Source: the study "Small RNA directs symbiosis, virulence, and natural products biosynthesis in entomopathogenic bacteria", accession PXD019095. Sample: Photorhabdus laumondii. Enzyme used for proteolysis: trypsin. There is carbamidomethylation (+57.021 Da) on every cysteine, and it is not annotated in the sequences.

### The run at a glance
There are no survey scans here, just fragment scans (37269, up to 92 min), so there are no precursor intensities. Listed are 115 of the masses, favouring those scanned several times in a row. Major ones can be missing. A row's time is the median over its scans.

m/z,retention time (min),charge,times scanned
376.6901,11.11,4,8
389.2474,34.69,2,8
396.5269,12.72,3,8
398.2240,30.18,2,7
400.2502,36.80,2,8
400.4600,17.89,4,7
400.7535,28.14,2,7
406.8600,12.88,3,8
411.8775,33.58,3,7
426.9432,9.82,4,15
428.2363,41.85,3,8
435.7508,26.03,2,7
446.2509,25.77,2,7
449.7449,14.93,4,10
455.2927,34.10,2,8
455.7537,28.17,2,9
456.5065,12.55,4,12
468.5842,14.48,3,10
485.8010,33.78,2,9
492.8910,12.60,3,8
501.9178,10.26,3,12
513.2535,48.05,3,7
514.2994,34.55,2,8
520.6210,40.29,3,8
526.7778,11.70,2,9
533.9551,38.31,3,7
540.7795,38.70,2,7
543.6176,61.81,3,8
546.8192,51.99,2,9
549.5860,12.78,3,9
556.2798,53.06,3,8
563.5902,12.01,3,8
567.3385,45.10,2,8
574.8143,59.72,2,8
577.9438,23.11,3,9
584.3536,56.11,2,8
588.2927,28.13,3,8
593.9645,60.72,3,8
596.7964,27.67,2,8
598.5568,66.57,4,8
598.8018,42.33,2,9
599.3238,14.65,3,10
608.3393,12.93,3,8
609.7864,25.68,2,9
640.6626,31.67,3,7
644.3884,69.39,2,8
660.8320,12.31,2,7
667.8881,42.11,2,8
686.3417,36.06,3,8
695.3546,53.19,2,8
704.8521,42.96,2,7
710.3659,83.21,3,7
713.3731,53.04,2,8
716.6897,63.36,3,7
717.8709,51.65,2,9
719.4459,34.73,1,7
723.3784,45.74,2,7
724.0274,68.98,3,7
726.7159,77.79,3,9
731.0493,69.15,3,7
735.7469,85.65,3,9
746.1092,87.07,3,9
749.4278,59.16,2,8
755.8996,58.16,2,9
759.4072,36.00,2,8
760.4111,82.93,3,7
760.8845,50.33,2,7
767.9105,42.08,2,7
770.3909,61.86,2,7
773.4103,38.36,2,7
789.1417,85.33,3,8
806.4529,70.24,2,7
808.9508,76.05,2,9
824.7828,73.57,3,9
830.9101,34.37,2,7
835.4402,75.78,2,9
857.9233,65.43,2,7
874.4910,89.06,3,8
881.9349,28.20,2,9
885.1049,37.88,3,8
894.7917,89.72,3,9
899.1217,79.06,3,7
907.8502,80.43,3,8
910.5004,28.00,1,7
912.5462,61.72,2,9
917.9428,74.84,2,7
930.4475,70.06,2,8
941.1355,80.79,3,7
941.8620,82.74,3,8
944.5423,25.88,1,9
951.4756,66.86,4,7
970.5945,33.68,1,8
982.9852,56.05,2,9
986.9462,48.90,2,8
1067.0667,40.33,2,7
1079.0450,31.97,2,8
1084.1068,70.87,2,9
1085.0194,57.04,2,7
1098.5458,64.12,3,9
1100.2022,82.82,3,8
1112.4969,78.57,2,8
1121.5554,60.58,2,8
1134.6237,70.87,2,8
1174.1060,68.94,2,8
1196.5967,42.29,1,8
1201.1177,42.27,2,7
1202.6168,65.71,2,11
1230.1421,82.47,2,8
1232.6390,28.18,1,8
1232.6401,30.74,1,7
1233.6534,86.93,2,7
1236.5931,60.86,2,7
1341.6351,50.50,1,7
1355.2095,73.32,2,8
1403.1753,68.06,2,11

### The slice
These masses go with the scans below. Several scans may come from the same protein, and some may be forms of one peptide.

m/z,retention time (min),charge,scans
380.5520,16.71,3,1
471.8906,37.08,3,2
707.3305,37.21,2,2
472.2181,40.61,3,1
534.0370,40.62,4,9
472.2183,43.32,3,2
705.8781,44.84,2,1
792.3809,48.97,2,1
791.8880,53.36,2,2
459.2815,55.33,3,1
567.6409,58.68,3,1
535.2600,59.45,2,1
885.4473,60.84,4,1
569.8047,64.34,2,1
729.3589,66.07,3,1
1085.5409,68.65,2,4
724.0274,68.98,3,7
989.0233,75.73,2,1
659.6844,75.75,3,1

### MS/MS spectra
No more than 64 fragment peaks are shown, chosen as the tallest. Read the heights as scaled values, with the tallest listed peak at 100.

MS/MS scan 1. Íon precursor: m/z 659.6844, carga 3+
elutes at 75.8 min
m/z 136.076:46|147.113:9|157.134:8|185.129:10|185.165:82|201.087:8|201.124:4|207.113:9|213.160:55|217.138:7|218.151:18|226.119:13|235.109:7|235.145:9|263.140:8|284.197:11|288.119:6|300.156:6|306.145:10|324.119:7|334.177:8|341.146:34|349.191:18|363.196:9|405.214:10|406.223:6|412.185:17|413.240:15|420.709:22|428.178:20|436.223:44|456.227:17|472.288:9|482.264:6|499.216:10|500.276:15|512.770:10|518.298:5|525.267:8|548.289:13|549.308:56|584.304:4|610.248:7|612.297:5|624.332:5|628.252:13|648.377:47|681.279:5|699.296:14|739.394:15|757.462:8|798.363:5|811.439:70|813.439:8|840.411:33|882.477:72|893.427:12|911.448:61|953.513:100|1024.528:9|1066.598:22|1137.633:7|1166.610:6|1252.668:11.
Annotated peaks: 147.113 y1; 218.151 y2; 349.191 y3; 436.223 y4; 549.308 y5; 648.377 y6; 811.439 y7; 406.223 y7 2+; 882.477 y8; 953.513 y9; 1066.598 y10; 1137.633 y11; 1252.668 y12; 739.394 y14 2+; 213.160 b2; 284.197 b3; 413.240 b4; 500.276 b5; 840.411 b8; 911.448 b9; 1024.528 b10; 1166.610 b12; 201.124 y2-NH3; 482.264 b5-H2O; 185.165 a2; 157.134 IA-CO internal; 185.129 IA internal; 201.087 AE internal; 207.113 AY-CO internal; 226.119 PQ internal; 235.109 AY internal; 235.145 YV-CO internal; 263.140 YV internal; 288.119 AES internal; 300.156 DAI internal; 306.145 AAY internal; 334.177 AYV internal; 341.146 PQD internal; 405.214 AAYV internal; 412.185 PQDA internal; 428.178 SPQD internal; 525.267 PQDAI internal; 136.076 Y immonium
Assignment: VIAESPQDAIAAYVISMAK (very strong, 99%)
Source protein: Phosphoenolpyruvate carboxylase (ppc, Q7MAX5)

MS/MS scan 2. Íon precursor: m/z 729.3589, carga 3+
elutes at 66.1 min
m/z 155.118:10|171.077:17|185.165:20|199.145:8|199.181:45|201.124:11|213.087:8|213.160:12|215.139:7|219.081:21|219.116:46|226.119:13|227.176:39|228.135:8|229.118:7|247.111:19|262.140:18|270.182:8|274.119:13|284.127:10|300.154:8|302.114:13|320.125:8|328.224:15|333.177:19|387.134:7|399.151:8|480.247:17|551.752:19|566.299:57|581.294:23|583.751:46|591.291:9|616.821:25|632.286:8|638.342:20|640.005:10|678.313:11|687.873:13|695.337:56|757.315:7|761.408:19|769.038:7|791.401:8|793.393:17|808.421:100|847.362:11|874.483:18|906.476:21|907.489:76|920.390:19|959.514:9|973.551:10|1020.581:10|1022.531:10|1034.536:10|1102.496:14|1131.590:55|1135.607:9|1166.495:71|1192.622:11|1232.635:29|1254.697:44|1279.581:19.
Annotated peaks: 262.140 y2; 333.177 y3; 480.247 y4; 581.294 y5; 695.337 y6; 808.421 y7; 907.489 y8; 1020.581 y9; 1135.607 y10; 1192.622 y11; 247.111 b2; 632.286 b5; 1166.495 b10; 583.751 b10 2+; 1279.581 b11; 678.313 y6-NH3; 791.401 y7-NH3; 1102.496 b10-CH4SO; 219.116 a2; 185.165 IV-CO internal; 201.124 VT internal; 213.160 IV internal; 228.135 IN internal; 229.118 DI internal; 320.125 FGD internal
Assignment: M(ox)VTFHTNFGDIVINTFADK (very strong, 99%)
Source protein: Peptidyl-prolyl cis-trans isomerase (ppiB, A0A6L9JPU9)

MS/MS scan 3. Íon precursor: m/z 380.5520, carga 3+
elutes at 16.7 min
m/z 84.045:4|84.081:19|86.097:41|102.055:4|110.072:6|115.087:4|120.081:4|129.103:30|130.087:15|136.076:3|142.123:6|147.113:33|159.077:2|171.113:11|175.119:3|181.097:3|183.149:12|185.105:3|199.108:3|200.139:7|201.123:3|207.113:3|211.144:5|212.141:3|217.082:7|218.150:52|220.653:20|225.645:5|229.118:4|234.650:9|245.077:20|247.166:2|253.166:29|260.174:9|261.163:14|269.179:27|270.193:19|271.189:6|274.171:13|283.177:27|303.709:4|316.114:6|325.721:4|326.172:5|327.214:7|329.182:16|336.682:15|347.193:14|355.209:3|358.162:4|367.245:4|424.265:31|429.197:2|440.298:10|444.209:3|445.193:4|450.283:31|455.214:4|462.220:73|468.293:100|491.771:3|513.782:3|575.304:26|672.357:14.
Annotated peaks: 147.113 y1; 218.150 y2; 347.193 y3; 462.220 y4; 575.304 y5; 672.357 y6; 336.682 y6 2+; 513.782 y9 2+; 270.193 b2; 367.245 b3; 468.293 b4; 234.650 b4 2+; 283.177 b5 2+; 129.103 y1-H2O; 130.087 y1-NH3; 200.139 y2-H2O; 201.123 y2-NH3; 329.182 y3-H2O; 444.209 y4-H2O; 445.193 y4-NH3; 253.166 b2-NH3; 175.119 b3-H2O 2+; 450.283 b4-H2O; 225.645 b4-H2O 2+; 274.171 b5-H2O 2+; 440.298 a4; 171.113 PT-CO internal; 181.097 PT-H2O internal; 183.149 PI-CO internal; 199.108 PT internal; 211.144 PI internal; 217.082 DE-CO internal; 229.118 ID internal; 245.077 DE internal; 316.114 DEA internal; 326.172 PID internal; 355.209 RPT internal; 358.162 IDE internal; 429.197 IDEA internal; 455.214 PIDE internal; 84.045 E-H2O immonium; 84.081 K-NH3 immonium; 86.097 L/I immonium; 102.055 E immonium
Assignment: IRPTPIDEAK (very strong, 99%)
Source protein: Phosphoenolpyruvate carboxylase (ppc, Q7MAX5)

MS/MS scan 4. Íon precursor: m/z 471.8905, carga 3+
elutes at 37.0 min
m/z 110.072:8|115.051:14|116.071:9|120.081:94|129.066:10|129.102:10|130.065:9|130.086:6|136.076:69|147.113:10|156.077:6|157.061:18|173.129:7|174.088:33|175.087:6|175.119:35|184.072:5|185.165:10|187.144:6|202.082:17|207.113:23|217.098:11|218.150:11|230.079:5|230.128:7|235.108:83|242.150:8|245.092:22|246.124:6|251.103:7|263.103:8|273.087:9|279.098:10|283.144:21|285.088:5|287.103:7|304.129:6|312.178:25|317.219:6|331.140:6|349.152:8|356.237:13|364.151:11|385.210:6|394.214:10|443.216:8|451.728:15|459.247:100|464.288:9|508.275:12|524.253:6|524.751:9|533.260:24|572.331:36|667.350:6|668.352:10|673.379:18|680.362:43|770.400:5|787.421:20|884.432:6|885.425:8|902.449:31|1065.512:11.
Annotated peaks: 175.119 y1; 312.178 y2; 459.247 y3; 230.128 y3 2+; 572.331 y4; 673.379 y5; 787.421 y6; 394.214 y6 2+; 902.449 y7; 451.728 y7 2+; 1065.512 y8; 533.260 y8 2+; 202.082 b2; 349.152 b3; 770.400 y6-NH3; 385.210 y6-H2O 2+; 884.432 y7-H2O; 885.425 y7-NH3; 443.216 y7-NH3 2+; 524.253 y8-H2O 2+; 524.751 y8-NH3 2+; 184.072 b2-H2O; 331.140 b3-H2O; 174.088 a2; 207.113 SF-CO internal; 217.098 SF-H2O internal; 230.079 DN internal; 235.108 SF internal; 251.103 YD-CO internal; 279.098 YD internal; 110.072 H immonium; 120.081 F immonium; 136.076 Y immonium; 175.087 a2 13C
Assignment: NSFYDNTIFHR (very strong, 99%)
Source protein: Peptidyl-prolyl cis-trans isomerase (ppiB, A0A6L9JPU9)

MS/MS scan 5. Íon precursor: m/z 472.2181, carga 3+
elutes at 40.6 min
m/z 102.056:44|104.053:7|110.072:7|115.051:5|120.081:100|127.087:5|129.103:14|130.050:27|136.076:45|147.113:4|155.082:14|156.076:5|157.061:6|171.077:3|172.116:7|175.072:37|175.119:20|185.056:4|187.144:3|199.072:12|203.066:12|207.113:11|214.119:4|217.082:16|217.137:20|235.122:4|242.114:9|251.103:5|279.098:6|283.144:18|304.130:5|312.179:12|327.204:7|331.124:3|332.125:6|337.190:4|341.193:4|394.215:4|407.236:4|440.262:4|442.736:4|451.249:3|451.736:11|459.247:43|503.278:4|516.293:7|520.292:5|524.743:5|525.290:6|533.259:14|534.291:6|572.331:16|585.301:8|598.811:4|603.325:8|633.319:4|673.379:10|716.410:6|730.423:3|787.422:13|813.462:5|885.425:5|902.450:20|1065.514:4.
Annotated peaks: 175.119 y1; 312.179 y2; 459.247 y3; 572.331 y4; 673.379 y5; 337.190 y5 2+; 787.422 y6; 394.215 y6 2+; 902.450 y7; 1065.514 y8; 533.259 y8 2+; 203.066 b2; 885.425 y7-NH3; 524.743 y8-NH3 2+; 185.056 b2-H2O; 332.125 b3-H2O; 175.072 a2; 251.103 YD-CO internal; 279.098 YD internal; 331.124 DNT internal; 110.072 H immonium; 120.081 F immonium; 136.076 Y immonium
Assignment: N(deam)SFYDNTIFHR (weak, 40%)
Source protein: Peptidyl-prolyl cis-trans isomerase (ppiB, A0A6L9JPU9), if the peptide is right

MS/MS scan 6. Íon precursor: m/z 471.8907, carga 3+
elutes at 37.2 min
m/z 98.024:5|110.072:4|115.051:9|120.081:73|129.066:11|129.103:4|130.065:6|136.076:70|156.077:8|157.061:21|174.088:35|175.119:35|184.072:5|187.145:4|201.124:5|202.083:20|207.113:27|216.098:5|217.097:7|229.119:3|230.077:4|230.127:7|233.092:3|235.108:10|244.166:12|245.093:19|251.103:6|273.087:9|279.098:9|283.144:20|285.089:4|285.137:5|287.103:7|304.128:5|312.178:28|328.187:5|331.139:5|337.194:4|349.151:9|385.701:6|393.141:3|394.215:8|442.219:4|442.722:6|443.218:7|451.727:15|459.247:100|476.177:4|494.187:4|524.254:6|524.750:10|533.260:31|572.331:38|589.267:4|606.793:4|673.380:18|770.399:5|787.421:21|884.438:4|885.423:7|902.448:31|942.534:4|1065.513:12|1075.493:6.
Same precursor as scan 4 and at about the same time. Recurring here: that scan's y4, y5, y6, y6 2+, y7, y7 2+, y8 and y8 2+.
Annotated peaks: 175.119 y1; 312.178 y2; 459.247 y3; 230.127 y3 2+; 572.331 y4; 673.380 y5; 337.194 y5 2+; 787.421 y6; 394.215 y6 2+; 902.448 y7; 451.727 y7 2+; 1065.513 y8; 533.260 y8 2+; 606.793 y9 2+; 202.083 b2; 349.151 b3; 442.219 y3-NH3; 328.187 y5-H2O 2+; 770.399 y6-NH3; 385.701 y6-NH3 2+; 884.438 y7-H2O; 885.423 y7-NH3; 442.722 y7-H2O 2+; 443.218 y7-NH3 2+; 524.254 y8-H2O 2+; 524.750 y8-NH3 2+; 184.072 b2-H2O; 331.139 b3-H2O; 174.088 a2; 207.113 SF-CO internal; 216.098 NT internal; 217.097 SF-H2O internal; 230.077 DN internal; 235.108 SF internal; 251.103 YD-CO internal; 279.098 YD internal; 285.137 FH internal; 393.141 YDN internal; 494.187 YDNT internal; 110.072 H immonium; 120.081 F immonium; 136.076 Y immonium
Assignment: NSFYDNTIFHR (very strong, 99%)
Source protein: Peptidyl-prolyl cis-trans isomerase (ppiB, A0A6L9JPU9)

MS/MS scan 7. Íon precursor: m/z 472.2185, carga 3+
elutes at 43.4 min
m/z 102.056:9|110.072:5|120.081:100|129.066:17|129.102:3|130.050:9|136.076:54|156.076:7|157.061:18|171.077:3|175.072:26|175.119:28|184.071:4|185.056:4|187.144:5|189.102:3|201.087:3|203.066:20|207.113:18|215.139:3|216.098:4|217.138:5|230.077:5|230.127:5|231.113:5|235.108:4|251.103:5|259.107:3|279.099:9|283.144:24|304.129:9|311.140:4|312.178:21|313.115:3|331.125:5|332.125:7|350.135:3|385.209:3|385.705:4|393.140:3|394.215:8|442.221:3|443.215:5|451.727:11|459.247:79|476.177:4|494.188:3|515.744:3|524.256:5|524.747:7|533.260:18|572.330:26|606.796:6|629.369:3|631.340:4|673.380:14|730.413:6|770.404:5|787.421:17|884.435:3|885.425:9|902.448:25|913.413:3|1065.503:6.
Annotated peaks: 175.119 y1; 312.178 y2; 459.247 y3; 230.127 y3 2+; 572.330 y4; 673.380 y5; 787.421 y6; 394.215 y6 2+; 902.448 y7; 451.727 y7 2+; 1065.503 y8; 533.260 y8 2+; 606.796 y9 2+; 203.066 b2; 350.135 b3; 442.221 y3-NH3; 385.209 y6-H2O 2+; 385.705 y6-NH3 2+; 884.435 y7-H2O; 885.425 y7-NH3; 443.215 y7-NH3 2+; 524.256 y8-H2O 2+; 524.747 y8-NH3 2+; 185.056 b2-H2O; 332.125 b3-H2O; 175.072 a2; 187.144 TI-CO internal; 207.113 SF-CO internal; 215.139 TI internal; 216.098 NT internal; 230.077 DN internal; 235.108 SF internal; 251.103 YD-CO internal; 279.099 YD internal; 283.144 FY-CO internal; 311.140 FY internal; 313.115 DNT-H2O internal; 331.125 DNT internal; 393.140 YDN internal; 494.188 YDNT internal; 110.072 H immonium; 120.081 F immonium; 136.076 Y immonium
Assignment: N(deam)SFYDNTIFHR (weak, 40%)
Source protein: Peptidyl-prolyl cis-trans isomerase (ppiB, A0A6L9JPU9), if the peptide is right

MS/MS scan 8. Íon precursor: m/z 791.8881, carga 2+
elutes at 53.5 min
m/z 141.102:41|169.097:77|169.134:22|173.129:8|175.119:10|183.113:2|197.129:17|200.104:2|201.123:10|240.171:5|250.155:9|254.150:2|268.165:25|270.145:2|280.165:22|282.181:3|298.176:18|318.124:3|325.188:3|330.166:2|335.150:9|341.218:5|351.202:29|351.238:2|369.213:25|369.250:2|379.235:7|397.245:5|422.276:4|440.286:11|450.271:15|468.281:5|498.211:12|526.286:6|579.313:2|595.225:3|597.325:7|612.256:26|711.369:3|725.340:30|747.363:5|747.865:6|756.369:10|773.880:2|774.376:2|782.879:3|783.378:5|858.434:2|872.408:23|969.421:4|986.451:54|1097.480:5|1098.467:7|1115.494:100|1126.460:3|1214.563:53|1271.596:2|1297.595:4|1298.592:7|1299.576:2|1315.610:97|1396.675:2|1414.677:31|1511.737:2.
Annotated peaks: 175.119 y1; 335.150 y2; 498.211 y3; 612.256 y4; 725.340 y5; 872.408 y6; 986.451 y7; 1115.494 y8; 1214.563 y9; 1315.610 y10; 1414.677 y11; 1511.737 y12; 756.369 y12 2+; 169.097 b2; 268.165 b3; 369.213 b4; 468.281 b5; 597.325 b6; 711.369 b7; 858.434 b8; 318.124 y2-NH3; 595.225 y4-NH3; 969.421 y7-NH3; 1097.480 y8-H2O; 1098.467 y8-NH3; 1297.595 y10-H2O; 1298.592 y10-NH3; 1396.675 y11-H2O; 747.363 y12-H2O 2+; 250.155 b3-H2O; 351.202 b4-H2O; 450.271 b5-H2O; 579.313 b6-H2O; 141.102 a2; 240.171 a3; 341.218 a4; 440.286 a5; 782.879 precursor-H2O 2+; 783.378 precursor-NH3 2+; 169.134 PV-CO internal; 173.129 VT-CO internal; 183.113 VT-H2O internal; 197.129 PV internal; 201.123 VT internal; 280.165 PVT-H2O internal; 298.176 PVT internal; 330.166 TVE internal; 397.245 PVTV internal; 526.286 PVTVE internal; 747.865 y12-H2O 2+ 13C; 1299.576 y10-NH3 13C
Assignment: APVTVENFLNYCR (very strong, 99%)
Source protein: Peptidyl-prolyl cis-trans isomerase (ppiB, A0A6L9JPU9)

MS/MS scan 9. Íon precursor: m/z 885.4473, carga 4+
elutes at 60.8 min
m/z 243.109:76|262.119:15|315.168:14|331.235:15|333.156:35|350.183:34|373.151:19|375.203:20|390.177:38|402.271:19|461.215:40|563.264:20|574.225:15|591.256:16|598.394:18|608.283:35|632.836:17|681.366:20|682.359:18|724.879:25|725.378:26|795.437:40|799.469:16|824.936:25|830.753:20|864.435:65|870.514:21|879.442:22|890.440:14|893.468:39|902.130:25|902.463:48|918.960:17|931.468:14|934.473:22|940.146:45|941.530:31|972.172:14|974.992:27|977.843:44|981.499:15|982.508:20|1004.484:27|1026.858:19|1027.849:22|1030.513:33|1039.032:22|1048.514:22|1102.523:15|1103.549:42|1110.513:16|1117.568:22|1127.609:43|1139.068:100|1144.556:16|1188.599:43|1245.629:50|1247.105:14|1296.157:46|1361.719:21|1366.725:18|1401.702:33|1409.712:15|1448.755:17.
Annotated peaks: 331.235 y3; 402.271 y4; 598.394 y6; 799.469 y8; 870.514 y9; 1127.609 y12; 632.836 y13 2+; 1361.719 y14; 681.366 y14 2+; 1448.755 y15; 724.879 y15 2+; 824.936 y17 2+; 893.468 y18 2+; 974.992 y19 2+; 1039.032 y20 2+; 1103.549 y21 2+; 1139.068 y22 2+; 1188.599 y23 2+; 1245.629 y24 2+; 830.753 y24 3+; 1296.157 y25 2+; 864.435 y25 3+; 902.130 y26 3+; 1409.712 y27 2+; 940.146 y27 3+; 977.843 y28 3+; 1026.858 y29 3+; 333.156 b3; 461.215 b4; 608.283 b5; 1030.513 y20-NH3 2+; 591.256 b5-NH3; 931.468 b8-NH3; 243.109 NQ internal; 262.119 FN internal; 315.168 TNV internal; 375.203 FLN internal; 390.177 FNQ internal; 563.264 PHGEAA internal; 725.378 y15 2+ 13C; 902.463 y26 3+ 13C
Assignment: AFNQFLNLTNVAEQYHSISPHGEAASNPVALAK (very strong, 99%)
Source protein: Phosphoenolpyruvate carboxylase (ppc, Q7MAX5)

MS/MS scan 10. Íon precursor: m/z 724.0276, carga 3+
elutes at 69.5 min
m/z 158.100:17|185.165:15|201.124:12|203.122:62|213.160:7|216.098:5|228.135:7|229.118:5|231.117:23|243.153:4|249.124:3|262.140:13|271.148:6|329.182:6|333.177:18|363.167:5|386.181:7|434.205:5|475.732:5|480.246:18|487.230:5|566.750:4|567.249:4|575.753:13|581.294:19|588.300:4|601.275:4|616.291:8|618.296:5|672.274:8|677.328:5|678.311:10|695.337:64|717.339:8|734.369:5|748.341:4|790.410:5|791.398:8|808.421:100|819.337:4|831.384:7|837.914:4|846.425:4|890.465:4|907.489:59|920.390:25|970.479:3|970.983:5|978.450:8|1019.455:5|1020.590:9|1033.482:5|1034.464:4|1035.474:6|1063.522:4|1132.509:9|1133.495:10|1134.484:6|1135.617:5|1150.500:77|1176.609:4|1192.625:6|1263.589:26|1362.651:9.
Against scan 2, the neutral mass is about 15.99 Da lighter. Shared peaks include scan 2's y2, y3, y4, y5, y6, y7, y8 and y11. Moved by the same mass, divided by the ion's charge: scan 2's b2 to 231.117, b5 to 616.291, b10 to 1150.500, b10 2+ to 575.753, b11 to 1263.589.
Annotated peaks: 262.140 y2; 333.177 y3; 480.246 y4; 581.294 y5; 695.337 y6; 808.421 y7; 907.489 y8; 1192.625 y11; 846.425 y15 2+; 970.479 y17 2+; 231.117 b2; 616.291 b5; 717.339 b6; 831.384 b7; 978.450 b8; 1035.474 b9; 1150.500 b10; 575.753 b10 2+; 1263.589 b11; 1362.651 b12; 677.328 y6-H2O; 678.311 y6-NH3; 790.410 y7-H2O; 791.398 y7-NH3; 890.465 y8-NH3; 588.300 y11-NH3 2+; 837.914 y15-NH3 2+; 566.750 b10-H2O 2+; 203.122 a2; 185.165 IV-CO internal; 201.124 VT internal; 213.160 IV internal; 216.098 TN internal; 228.135 IN internal; 229.118 DI internal; 249.124 TF internal; 329.182 INT internal; 363.167 TNF internal; 386.181 TFH internal; 434.205 NTFA internal; 487.230 TFHT internal; 567.249 b10-H2O 2+ 13C; 970.983 y17 2+ 13C
Assignment: MVTFHTNFGDIVINTFADK (very strong, 99%)
Source protein: Peptidyl-prolyl cis-trans isomerase (ppiB, A0A6L9JPU9)

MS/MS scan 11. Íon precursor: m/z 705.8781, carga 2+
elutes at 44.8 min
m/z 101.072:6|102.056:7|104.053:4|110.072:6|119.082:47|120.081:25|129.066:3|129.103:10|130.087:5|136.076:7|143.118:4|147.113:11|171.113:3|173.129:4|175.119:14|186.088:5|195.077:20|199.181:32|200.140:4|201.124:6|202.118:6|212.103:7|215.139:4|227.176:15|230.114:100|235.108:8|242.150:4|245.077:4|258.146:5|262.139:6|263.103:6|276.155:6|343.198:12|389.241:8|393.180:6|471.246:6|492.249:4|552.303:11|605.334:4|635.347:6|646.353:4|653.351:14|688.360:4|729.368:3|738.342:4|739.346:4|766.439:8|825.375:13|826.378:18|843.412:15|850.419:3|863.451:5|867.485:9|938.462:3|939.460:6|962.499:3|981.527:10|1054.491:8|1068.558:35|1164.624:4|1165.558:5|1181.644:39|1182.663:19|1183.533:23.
Annotated peaks: 147.113 y1; 276.155 y2; 389.241 y3; 552.303 y4; 653.351 y5; 766.439 y6; 867.485 y7; 981.527 y8; 1068.558 y9; 1181.644 y10; 230.114 b2; 343.198 b3; 129.103 y1-H2O; 130.087 y1-NH3; 258.146 y2-H2O; 635.347 y5-H2O; 1164.624 y10-NH3; 646.353 y11-H2O 2+; 212.103 b2-H2O; 202.118 a2; 173.129 LS-CO internal; 201.124 LS internal; 215.139 TL internal; 242.150 QL internal; 101.072 Q immonium; 102.056 E immonium; 136.076 Y immonium; 1182.663 y10 13C
Assignment: TQLSNTLTYLEK (very strong, 99%)
Source protein: Phosphoenolpyruvate carboxylase (ppc, Q7MAX5)

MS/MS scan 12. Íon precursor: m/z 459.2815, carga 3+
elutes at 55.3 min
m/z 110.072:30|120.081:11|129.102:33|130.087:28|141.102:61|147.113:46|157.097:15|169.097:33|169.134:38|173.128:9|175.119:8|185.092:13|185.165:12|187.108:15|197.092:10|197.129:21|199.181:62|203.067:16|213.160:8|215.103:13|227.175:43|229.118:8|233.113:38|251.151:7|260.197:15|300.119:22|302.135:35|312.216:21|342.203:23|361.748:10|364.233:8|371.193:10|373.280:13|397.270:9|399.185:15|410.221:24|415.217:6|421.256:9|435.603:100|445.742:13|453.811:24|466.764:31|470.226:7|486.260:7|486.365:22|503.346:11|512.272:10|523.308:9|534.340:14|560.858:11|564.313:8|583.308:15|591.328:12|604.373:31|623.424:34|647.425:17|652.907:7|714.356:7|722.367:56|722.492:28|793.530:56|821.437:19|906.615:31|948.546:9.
Annotated peaks: 147.113 y1; 260.197 y2; 373.280 y3; 486.365 y4; 623.424 y5; 312.216 y5 2+; 722.492 y6; 361.748 y6 2+; 793.530 y7; 397.270 y7 2+; 906.615 y8; 453.811 y8 2+; 503.346 y9 2+; 560.858 y10 2+; 604.373 y11 2+; 652.907 y12 2+; 435.603 y12 3+; 169.097 b2; 470.226 b5; 583.308 b6; 445.742 b9 2+; 129.102 y1-H2O; 130.087 y1-NH3; 141.102 a2; 157.097 PS-CO internal; 185.092 PS internal; 185.165 VL-CO internal; 187.108 DV-CO internal; 199.181 LL-CO internal; 203.067 SD internal; 213.160 VL internal; 215.103 DV internal; 227.175 LL internal; 251.151 HL internal; 300.119 PSD internal; 302.135 SDV internal; 364.233 HLL internal; 399.185 PSDV internal; 415.217 SDVL internal; 421.256 LAVH internal; 512.272 PSDVL internal; 110.072 H immonium
Assignment: APSDVLAVHLLLK (very strong, 99%)
Source protein: Phosphoenolpyruvate carboxylase (ppc, Q7MAX5)

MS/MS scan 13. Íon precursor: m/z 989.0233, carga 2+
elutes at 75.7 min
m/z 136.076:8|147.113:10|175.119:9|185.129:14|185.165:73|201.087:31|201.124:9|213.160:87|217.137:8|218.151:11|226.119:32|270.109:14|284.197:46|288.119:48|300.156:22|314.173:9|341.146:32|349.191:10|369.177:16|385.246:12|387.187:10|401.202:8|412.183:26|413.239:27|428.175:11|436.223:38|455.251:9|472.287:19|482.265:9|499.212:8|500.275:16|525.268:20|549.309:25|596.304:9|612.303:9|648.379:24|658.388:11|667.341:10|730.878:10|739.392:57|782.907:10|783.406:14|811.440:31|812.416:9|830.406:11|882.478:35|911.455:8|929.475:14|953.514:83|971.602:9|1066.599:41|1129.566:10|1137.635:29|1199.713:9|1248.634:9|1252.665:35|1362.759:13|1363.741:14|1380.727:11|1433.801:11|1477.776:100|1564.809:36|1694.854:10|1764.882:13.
Same neutral mass as scan 1, in a different charge state and at about the same time. The peaks in common include that scan's y6, y7, y8, y9, y10, y11, y12 and y14 2+.
Annotated peaks: 147.113 y1; 218.151 y2; 349.191 y3; 436.223 y4; 549.309 y5; 648.379 y6; 811.440 y7; 882.478 y8; 953.514 y9; 1066.599 y10; 1137.635 y11; 1252.665 y12; 1380.727 y13; 1477.776 y14; 739.392 y14 2+; 1564.809 y15; 782.907 y15 2+; 1764.882 y17; 213.160 b2; 284.197 b3; 413.239 b4; 500.275 b5; 911.455 b9; 201.124 y2-NH3; 730.878 y14-NH3 2+; 482.265 b5-H2O; 185.165 a2; 385.246 a4; 185.129 IA internal; 201.087 AE internal; 226.119 PQ internal; 270.109 AES-H2O internal; 288.119 AES internal; 300.156 DAI internal; 314.173 IAE internal; 341.146 PQD internal; 401.202 IAES internal; 412.183 PQDA internal; 428.175 SPQD internal; 525.268 PQDAI internal; 596.304 PQDAIA internal; 136.076 Y immonium; 783.406 y15 2+ 13C
Assignment: VIAESPQDAIAAYVISMAK (very strong, 99%)
Source protein: Phosphoenolpyruvate carboxylase (ppc, Q7MAX5)

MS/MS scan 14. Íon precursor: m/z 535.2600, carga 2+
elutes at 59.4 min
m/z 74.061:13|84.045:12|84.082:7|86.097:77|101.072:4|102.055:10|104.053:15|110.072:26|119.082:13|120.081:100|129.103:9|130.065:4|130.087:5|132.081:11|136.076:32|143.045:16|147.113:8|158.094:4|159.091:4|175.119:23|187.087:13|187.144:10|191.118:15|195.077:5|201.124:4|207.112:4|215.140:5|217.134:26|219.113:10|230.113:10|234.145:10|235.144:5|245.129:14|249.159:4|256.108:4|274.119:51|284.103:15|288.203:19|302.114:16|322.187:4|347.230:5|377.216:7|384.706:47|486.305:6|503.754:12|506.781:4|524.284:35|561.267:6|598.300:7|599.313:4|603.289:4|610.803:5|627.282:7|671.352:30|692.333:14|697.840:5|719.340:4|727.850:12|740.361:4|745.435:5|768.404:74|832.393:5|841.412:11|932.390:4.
Annotated peaks: 175.119 y1; 377.216 y3; 524.284 y4; 671.352 y5; 768.404 y6; 384.706 y6 2+; 302.114 b2; 158.094 y1-NH3; 284.103 b2-H2O; 274.119 a2; 217.134 PF-CO internal; 245.129 PF internal; 74.061 T immonium; 120.081 F immonium; 159.091 W immonium
Assignment: DWPFFTTR (very strong, 99%)
Source protein: Phosphoenolpyruvate carboxylase (ppc, Q7MAX5)

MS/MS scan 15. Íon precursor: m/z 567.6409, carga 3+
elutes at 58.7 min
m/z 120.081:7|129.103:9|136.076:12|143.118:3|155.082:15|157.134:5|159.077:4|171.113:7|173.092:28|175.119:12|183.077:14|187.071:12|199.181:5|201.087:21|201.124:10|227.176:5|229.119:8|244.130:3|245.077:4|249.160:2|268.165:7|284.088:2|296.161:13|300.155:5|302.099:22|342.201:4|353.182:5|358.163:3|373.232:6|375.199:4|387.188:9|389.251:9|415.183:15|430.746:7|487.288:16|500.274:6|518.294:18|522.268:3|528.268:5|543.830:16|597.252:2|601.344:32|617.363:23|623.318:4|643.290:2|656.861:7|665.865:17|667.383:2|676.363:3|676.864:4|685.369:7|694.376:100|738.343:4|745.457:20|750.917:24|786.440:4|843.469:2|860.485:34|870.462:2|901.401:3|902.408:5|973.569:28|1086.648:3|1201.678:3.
Annotated peaks: 175.119 y1; 389.251 y3; 518.294 y4; 617.363 y5; 745.457 y6; 373.232 y6 2+; 860.485 y7; 430.746 y7 2+; 973.569 y8; 487.288 y8 2+; 1086.648 y9; 543.830 y9 2+; 1201.678 y10; 601.344 y10 2+; 665.865 y11 2+; 694.376 y12 2+; 750.917 y13 2+; 786.440 y14 2+; 201.087 b2; 685.369 y12-H2O 2+; 183.077 b2-H2O; 296.161 b3-H2O; 353.182 b4-H2O; 597.252 b6-H2O; 173.092 a2; 143.118 LG-CO internal; 159.077 GE-CO internal; 171.113 LG internal; 187.071 GE internal; 201.124 DI-CO internal; 229.119 DI internal; 244.130 DK internal; 245.077 ED internal; 284.088 GED-H2O internal; 300.155 LGE internal; 302.099 GED internal; 342.201 DIL internal; 358.163 EDI internal; 415.183 LGED internal
Assignment: EALGEDILDKVETIR (very strong, 99%)
Source protein: Phosphoenolpyruvate carboxylase (ppc, Q7MAX5)
Probably mixed in: ILVQETIYDTFAER (3+, m/z 566.63): 227.176 b2; 375.199 y3; 522.268 y4; 623.318 y5; 738.343 y6; 901.401 y7

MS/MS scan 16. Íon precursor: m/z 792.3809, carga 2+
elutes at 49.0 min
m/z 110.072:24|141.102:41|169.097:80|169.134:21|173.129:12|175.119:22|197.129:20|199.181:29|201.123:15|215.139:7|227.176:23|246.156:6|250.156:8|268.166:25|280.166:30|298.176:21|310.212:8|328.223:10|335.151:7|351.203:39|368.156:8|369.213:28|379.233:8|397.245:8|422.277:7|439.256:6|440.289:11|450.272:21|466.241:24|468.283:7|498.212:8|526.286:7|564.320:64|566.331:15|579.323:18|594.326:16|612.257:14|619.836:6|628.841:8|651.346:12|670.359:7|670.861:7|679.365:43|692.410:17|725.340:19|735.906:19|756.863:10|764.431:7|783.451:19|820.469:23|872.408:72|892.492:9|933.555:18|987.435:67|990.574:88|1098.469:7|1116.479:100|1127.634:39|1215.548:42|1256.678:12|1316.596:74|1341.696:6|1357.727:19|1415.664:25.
Compared with scan 8, this peptide measures about 0.99 Da heavier. Shared peaks include that scan's b4, b5, y1, y2, y3, y4, y5 and y6. Moved by the same mass: scan 8's y7 to 987.435, y8 to 1116.479, y9 to 1215.548, y10 to 1316.596, y11 to 1415.664.
Annotated peaks: 175.119 y1; 335.151 y2; 498.212 y3; 612.257 y4; 725.340 y5; 872.408 y6; 987.435 y7; 1116.479 y8; 1215.548 y9; 1316.596 y10; 1415.664 y11; 756.863 y12 2+; 169.097 b2; 268.166 b3; 369.213 b4; 468.283 b5; 1098.469 y8-H2O; 250.156 b3-H2O; 351.203 b4-H2O; 450.272 b5-H2O; 141.102 a2; 440.289 a5; 169.134 PV-CO internal; 173.129 VT-CO internal; 197.129 PV internal; 201.123 VT internal; 280.166 PVT-H2O internal; 298.176 PVT internal; 397.245 PVTV internal; 526.286 PVTVE internal
Assignment: APVTVEN(deam)FLNYCR (very strong, 99%)
Source protein: Peptidyl-prolyl cis-trans isomerase (ppiB, A0A6L9JPU9)

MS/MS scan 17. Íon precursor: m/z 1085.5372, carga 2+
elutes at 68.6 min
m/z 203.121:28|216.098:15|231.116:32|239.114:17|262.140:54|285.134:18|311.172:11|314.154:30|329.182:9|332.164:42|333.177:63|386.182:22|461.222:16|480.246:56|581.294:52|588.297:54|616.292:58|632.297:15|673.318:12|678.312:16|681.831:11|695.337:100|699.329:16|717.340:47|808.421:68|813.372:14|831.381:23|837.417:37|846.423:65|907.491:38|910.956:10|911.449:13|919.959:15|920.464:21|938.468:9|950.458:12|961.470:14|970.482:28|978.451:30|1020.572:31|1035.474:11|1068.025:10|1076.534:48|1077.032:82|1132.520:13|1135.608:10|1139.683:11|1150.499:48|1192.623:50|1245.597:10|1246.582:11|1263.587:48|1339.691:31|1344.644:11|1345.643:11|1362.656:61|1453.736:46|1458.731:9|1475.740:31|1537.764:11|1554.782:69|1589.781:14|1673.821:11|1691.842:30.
Same neutral mass as scan 10, in a different charge state. Shared peaks include scan 10's y4, y5, y6, y7, y8, y11, y15 2+ and y17 2+.
Annotated peaks: 262.140 y2; 333.177 y3; 480.246 y4; 581.294 y5; 695.337 y6; 808.421 y7; 907.491 y8; 1020.572 y9; 1135.608 y10; 1192.623 y11; 1339.691 y12; 1453.736 y13; 1554.782 y14; 1691.842 y15; 846.423 y15 2+; 919.959 y16 2+; 970.482 y17 2+; 231.116 b2; 332.164 b3; 616.292 b5; 717.340 b6; 831.381 b7; 978.451 b8; 1035.474 b9; 1150.499 b10; 1263.587 b11; 632.297 b11 2+; 1362.656 b12; 681.831 b12 2+; 1475.740 b13; 1589.781 b14; 678.312 y6-NH3; 588.297 y11-NH3 2+; 1537.764 y14-NH3; 911.449 y16-NH3 2+; 961.470 y17-H2O 2+; 314.154 b3-H2O; 461.222 b4-H2O; 699.329 b6-H2O; 813.372 b7-H2O; 1344.644 b12-H2O; 673.318 b12-NH3 2+; 203.121 a2; 950.458 a8; 1076.534 precursor-H2O 2+; 1077.032 precursor-NH3 2+; 216.098 TN internal; 239.114 HT internal; 285.134 FH internal; 311.172 INT-H2O internal; 329.182 INT internal; 386.182 TFH internal; 920.464 y16 2+ 13C; 1345.643 b12-H2O 13C
Assignment: MVTFHTNFGDIVINTFADK (very strong, 99%)
Source protein: Peptidyl-prolyl cis-trans isomerase (ppiB, A0A6L9JPU9)

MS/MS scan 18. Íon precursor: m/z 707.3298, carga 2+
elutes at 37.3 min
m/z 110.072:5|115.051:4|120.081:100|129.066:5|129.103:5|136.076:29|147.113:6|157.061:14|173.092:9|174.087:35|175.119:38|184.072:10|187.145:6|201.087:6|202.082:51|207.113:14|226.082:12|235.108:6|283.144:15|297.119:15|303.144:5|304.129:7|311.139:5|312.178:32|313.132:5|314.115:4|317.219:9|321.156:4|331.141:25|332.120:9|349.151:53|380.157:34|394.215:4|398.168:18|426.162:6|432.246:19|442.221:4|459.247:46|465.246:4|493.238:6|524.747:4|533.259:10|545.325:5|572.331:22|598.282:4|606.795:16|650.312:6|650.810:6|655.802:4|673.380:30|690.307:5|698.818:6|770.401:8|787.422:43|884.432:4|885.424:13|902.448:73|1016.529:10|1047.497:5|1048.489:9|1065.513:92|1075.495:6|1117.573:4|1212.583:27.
Same neutral mass as scan 4, at another charge and at about the same time. The peaks in common include scan 4's y3, y4, y5, y6, y6 2+, y7, y8 and y8 2+.
Annotated peaks: 175.119 y1; 312.178 y2; 459.247 y3; 572.331 y4; 673.380 y5; 787.422 y6; 394.215 y6 2+; 902.448 y7; 1065.513 y8; 533.259 y8 2+; 1212.583 y9; 606.795 y9 2+; 650.312 y10 2+; 202.082 b2; 349.151 b3; 442.221 y3-NH3; 770.401 y6-NH3; 884.432 y7-H2O; 885.424 y7-NH3; 1047.497 y8-H2O; 1048.489 y8-NH3; 524.747 y8-NH3 2+; 598.282 y9-NH3 2+; 184.072 b2-H2O; 331.141 b3-H2O; 174.087 a2; 321.156 a3; 698.818 precursor-NH3 2+; 207.113 SF-CO internal; 235.108 SF internal; 283.144 FY-CO internal; 311.139 FY internal; 380.157 SFY-H2O internal; 398.168 SFY internal; 426.162 FYD internal; 110.072 H immonium; 120.081 F immonium; 136.076 Y immonium; 650.810 y10 2+ 13C
Assignment: NSFYDNTIFHR (very strong, 99%)
Source protein: Peptidyl-prolyl cis-trans isomerase (ppiB, A0A6L9JPU9)

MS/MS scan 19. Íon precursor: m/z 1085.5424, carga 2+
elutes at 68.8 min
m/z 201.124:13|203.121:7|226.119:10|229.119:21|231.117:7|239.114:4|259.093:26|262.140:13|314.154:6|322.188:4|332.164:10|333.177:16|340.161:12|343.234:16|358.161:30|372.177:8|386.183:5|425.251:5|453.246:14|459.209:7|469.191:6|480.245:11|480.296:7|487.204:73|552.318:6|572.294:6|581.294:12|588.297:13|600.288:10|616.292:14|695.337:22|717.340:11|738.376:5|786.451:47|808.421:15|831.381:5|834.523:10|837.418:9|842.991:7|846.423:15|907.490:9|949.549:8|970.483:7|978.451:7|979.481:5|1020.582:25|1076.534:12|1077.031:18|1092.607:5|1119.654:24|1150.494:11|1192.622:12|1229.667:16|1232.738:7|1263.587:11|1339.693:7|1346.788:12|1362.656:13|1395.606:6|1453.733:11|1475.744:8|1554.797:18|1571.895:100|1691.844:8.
The same neutral mass as scan 10, in a different charge state. Shared peaks include scan 10's y4, y5, y6, y7, y8, y11, y15 2+ and y17 2+.
Annotated peaks: 262.140 y2; 333.177 y3; 480.245 y4; 581.294 y5; 695.337 y6; 808.421 y7; 907.490 y8; 1020.582 y9; 1192.622 y11; 1339.693 y12; 1453.733 y13; 1554.797 y14; 1691.844 y15; 846.423 y15 2+; 970.483 y17 2+; 231.117 b2; 332.164 b3; 616.292 b5; 717.340 b6; 831.381 b7; 978.451 b8; 1150.494 b10; 1263.587 b11; 1362.656 b12; 1475.744 b13; 738.376 b13 2+; 588.297 y11-NH3 2+; 314.154 b3-H2O; 203.121 a2; 1076.534 precursor-H2O 2+; 1077.031 precursor-NH3 2+; 201.124 VT internal; 239.114 HT internal; 386.183 TFH internal
Assignment: MVTFHTNFGDIVINTFADK (very strong, 99%)
Source protein: Peptidyl-prolyl cis-trans isomerase (ppiB, A0A6L9JPU9)
Probably mixed in: DLEEIPQNIVADLQIHPVK (2+, m/z 1086.09): 229.119 b2; 343.234 y3; 358.161 b3; 480.296 y4; 487.204 b4; 600.288 b5; 834.523 y7; 949.549 y8; 1119.654 y10; 1232.738 y11; 1346.788 y12; 1571.895 y14

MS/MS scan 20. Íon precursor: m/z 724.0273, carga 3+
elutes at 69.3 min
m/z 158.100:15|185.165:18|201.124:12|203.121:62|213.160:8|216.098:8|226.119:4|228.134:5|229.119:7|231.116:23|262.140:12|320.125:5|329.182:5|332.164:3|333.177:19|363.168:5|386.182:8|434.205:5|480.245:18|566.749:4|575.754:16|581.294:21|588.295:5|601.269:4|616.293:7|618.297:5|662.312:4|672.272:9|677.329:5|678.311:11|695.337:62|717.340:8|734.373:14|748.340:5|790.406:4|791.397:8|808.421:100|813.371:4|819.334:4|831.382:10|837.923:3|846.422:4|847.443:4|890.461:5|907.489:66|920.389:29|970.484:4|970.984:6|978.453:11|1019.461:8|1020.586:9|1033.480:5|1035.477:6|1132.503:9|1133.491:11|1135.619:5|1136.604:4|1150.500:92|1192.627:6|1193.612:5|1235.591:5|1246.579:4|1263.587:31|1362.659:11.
Same neutral mass as scan 17, in a different charge state. Recurring here: scan 17's y4, y5, y6, y7, y8, y11, y15 2+ and y17 2+.
Annotated peaks: 262.140 y2; 333.177 y3; 480.245 y4; 581.294 y5; 695.337 y6; 808.421 y7; 907.489 y8; 1192.627 y11; 846.422 y15 2+; 970.484 y17 2+; 231.116 b2; 332.164 b3; 616.293 b5; 717.340 b6; 831.382 b7; 978.453 b8; 1035.477 b9; 1150.500 b10; 575.754 b10 2+; 1263.587 b11; 1362.659 b12; 677.329 y6-H2O; 678.311 y6-NH3; 790.406 y7-H2O; 791.397 y7-NH3; 890.461 y8-NH3; 588.295 y11-NH3 2+; 813.371 b7-H2O; 566.749 b10-H2O 2+; 203.121 a2; 1235.591 a11; 185.165 IV-CO internal; 201.124 VT internal; 213.160 IV internal; 216.098 TN internal; 228.134 IN internal; 229.119 DI internal; 320.125 FGD internal; 329.182 INT internal; 363.168 TNF internal; 386.182 TFH internal; 434.205 NTFA internal; 970.984 y17 2+ 13C; 1193.612 y11 13C
Assignment: MVTFHTNFGDIVINTFADK (very strong, 99%)
Source protein: Peptidyl-prolyl cis-trans isomerase (ppiB, A0A6L9JPU9)

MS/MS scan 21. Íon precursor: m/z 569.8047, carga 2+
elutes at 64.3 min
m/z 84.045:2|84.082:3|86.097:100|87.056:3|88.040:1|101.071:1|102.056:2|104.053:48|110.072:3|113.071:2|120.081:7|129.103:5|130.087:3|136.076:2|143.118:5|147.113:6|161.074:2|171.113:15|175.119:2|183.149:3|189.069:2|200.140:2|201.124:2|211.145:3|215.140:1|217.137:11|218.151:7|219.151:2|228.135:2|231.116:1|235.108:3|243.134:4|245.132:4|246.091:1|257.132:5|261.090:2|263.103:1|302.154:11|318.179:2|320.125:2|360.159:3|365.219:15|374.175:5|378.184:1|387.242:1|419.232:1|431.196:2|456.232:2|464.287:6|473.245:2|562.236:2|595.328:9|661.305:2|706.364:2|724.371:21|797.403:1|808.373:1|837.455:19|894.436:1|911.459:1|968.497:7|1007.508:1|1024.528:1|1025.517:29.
Annotated peaks: 147.113 y1; 218.151 y2; 365.219 y3; 464.287 y4; 595.328 y5; 724.371 y6; 837.455 y7; 419.232 y7 2+; 968.497 y8; 1025.517 y9; 171.113 b2; 302.154 b3; 129.103 y1-H2O; 130.087 y1-NH3; 200.140 y2-H2O; 201.124 y2-NH3; 706.364 y6-H2O; 1007.508 y9-H2O; 143.118 a2; 161.074 GM-CO internal; 189.069 GM internal; 215.140 LE-CO internal; 217.137 ML-CO internal; 231.116 MV internal; 243.134 LE internal; 245.132 ML internal; 261.090 EM internal; 318.179 VFA internal; 360.159 EMV internal; 374.175 MLE internal; 378.184 MVF internal; 431.196 GMLE internal; 473.245 LEMV internal; 84.045 E-H2O immonium; 84.082 K-NH3 immonium; 86.097 L/I immonium; 102.056 E immonium; 104.053 M immonium; 120.081 F immonium; 219.151 y2 13C
Assignment: IGMLEMVFAK (very strong, 99%)
Source protein: Phosphoenolpyruvate carboxylase (ppc, Q7MAX5)

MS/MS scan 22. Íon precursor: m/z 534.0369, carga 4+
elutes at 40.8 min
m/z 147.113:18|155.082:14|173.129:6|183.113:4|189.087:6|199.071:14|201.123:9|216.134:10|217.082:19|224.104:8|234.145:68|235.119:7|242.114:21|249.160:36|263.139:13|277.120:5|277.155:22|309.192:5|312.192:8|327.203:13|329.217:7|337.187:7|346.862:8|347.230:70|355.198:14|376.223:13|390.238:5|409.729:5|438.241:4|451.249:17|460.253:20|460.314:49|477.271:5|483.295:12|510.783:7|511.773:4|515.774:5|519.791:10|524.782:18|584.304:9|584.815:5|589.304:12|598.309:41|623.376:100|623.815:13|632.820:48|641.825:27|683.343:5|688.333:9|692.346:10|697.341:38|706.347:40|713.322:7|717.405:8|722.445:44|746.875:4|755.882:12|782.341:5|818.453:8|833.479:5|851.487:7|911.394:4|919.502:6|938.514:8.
Annotated peaks: none
Assignment: not identified

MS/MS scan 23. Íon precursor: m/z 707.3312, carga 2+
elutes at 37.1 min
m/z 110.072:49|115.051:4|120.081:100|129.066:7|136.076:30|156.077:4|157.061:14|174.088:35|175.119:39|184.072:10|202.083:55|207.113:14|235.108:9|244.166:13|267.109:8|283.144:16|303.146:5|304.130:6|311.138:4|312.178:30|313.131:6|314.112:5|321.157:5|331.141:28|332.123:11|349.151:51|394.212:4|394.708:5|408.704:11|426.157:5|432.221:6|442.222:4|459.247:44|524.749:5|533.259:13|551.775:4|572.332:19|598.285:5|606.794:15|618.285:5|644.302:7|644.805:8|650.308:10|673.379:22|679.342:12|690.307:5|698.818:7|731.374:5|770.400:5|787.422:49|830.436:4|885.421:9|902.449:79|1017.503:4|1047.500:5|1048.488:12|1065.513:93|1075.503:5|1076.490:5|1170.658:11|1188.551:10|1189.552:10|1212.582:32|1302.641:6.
The same neutral mass as scan 4, in a different charge state and at about the same time. Recurring here: that scan's y3, y4, y5, y6, y6 2+, y7, y8 and y8 2+.
Annotated peaks: 175.119 y1; 312.178 y2; 459.247 y3; 572.332 y4; 673.379 y5; 787.422 y6; 394.212 y6 2+; 902.449 y7; 1065.513 y8; 533.259 y8 2+; 1212.582 y9; 606.794 y9 2+; 650.308 y10 2+; 202.083 b2; 349.151 b3; 442.222 y3-NH3; 770.400 y6-NH3; 885.421 y7-NH3; 1047.500 y8-H2O; 1048.488 y8-NH3; 524.749 y8-NH3 2+; 598.285 y9-NH3 2+; 184.072 b2-H2O; 331.141 b3-H2O; 332.123 b3-NH3; 174.088 a2; 321.157 a3; 698.818 precursor-NH3 2+; 207.113 SF-CO internal; 235.108 SF internal; 283.144 FY-CO internal; 311.138 FY internal; 110.072 H immonium; 120.081 F immonium; 136.076 Y immonium
Assignment: NSFYDNTIFHR (very strong, 99%)
Source protein: Peptidyl-prolyl cis-trans isomerase (ppiB, A0A6L9JPU9)

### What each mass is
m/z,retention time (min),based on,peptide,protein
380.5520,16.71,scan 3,IRPTPIDEAK,ppc
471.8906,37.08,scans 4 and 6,NSFYDNTIFHR,ppiB
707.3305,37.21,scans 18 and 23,NSFYDNTIFHR,ppiB
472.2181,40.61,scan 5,N(deam)SFYDNTIFHR (only a guess),"ppiB, if the peptide is right"
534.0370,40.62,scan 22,unassigned,-
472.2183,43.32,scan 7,N(deam)SFYDNTIFHR (only a guess),"ppiB, if the peptide is right"
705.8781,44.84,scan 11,TQLSNTLTYLEK,ppc
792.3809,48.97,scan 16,APVTVEN(deam)FLNYCR,ppiB
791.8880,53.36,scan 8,APVTVENFLNYCR,ppiB
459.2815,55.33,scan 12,APSDVLAVHLLLK,ppc
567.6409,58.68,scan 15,EALGEDILDKVETIR,ppc
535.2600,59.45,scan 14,DWPFFTTR,ppc
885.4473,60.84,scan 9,AFNQFLNLTNVAEQYHSISPHGEAASNPVALAK,ppc
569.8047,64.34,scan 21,IGMLEMVFAK,ppc
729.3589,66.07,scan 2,M(ox)VTFHTNFGDIVINTFADK,ppiB
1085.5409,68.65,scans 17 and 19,MVTFHTNFGDIVINTFADK,ppiB
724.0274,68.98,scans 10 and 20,MVTFHTNFGDIVINTFADK,ppiB
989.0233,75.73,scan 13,VIAESPQDAIAAYVISMAK,ppc
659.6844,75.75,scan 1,VIAESPQDAIAAYVISMAK,ppc

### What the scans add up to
- Scans 1, 3, 9, 11, 12, 13, 14, 15 and 21: 8 peptides of Phosphoenolpyruvate carboxylase (ppc, Q7MAX5). These scans cover residues 25-39, 74-106, 193-202, 320-331, 459-490 and 755-772 of its 878 residues.
- Scans 2, 4, 6, 8, 10, 16, 17, 18, 19, 20 and 23: 3 peptides of Peptidyl-prolyl cis-trans isomerase (ppiB, A0A6L9JPU9). These scans cover residues 1-43 of its 164 residues. Scans 5 and 7 may belong here too.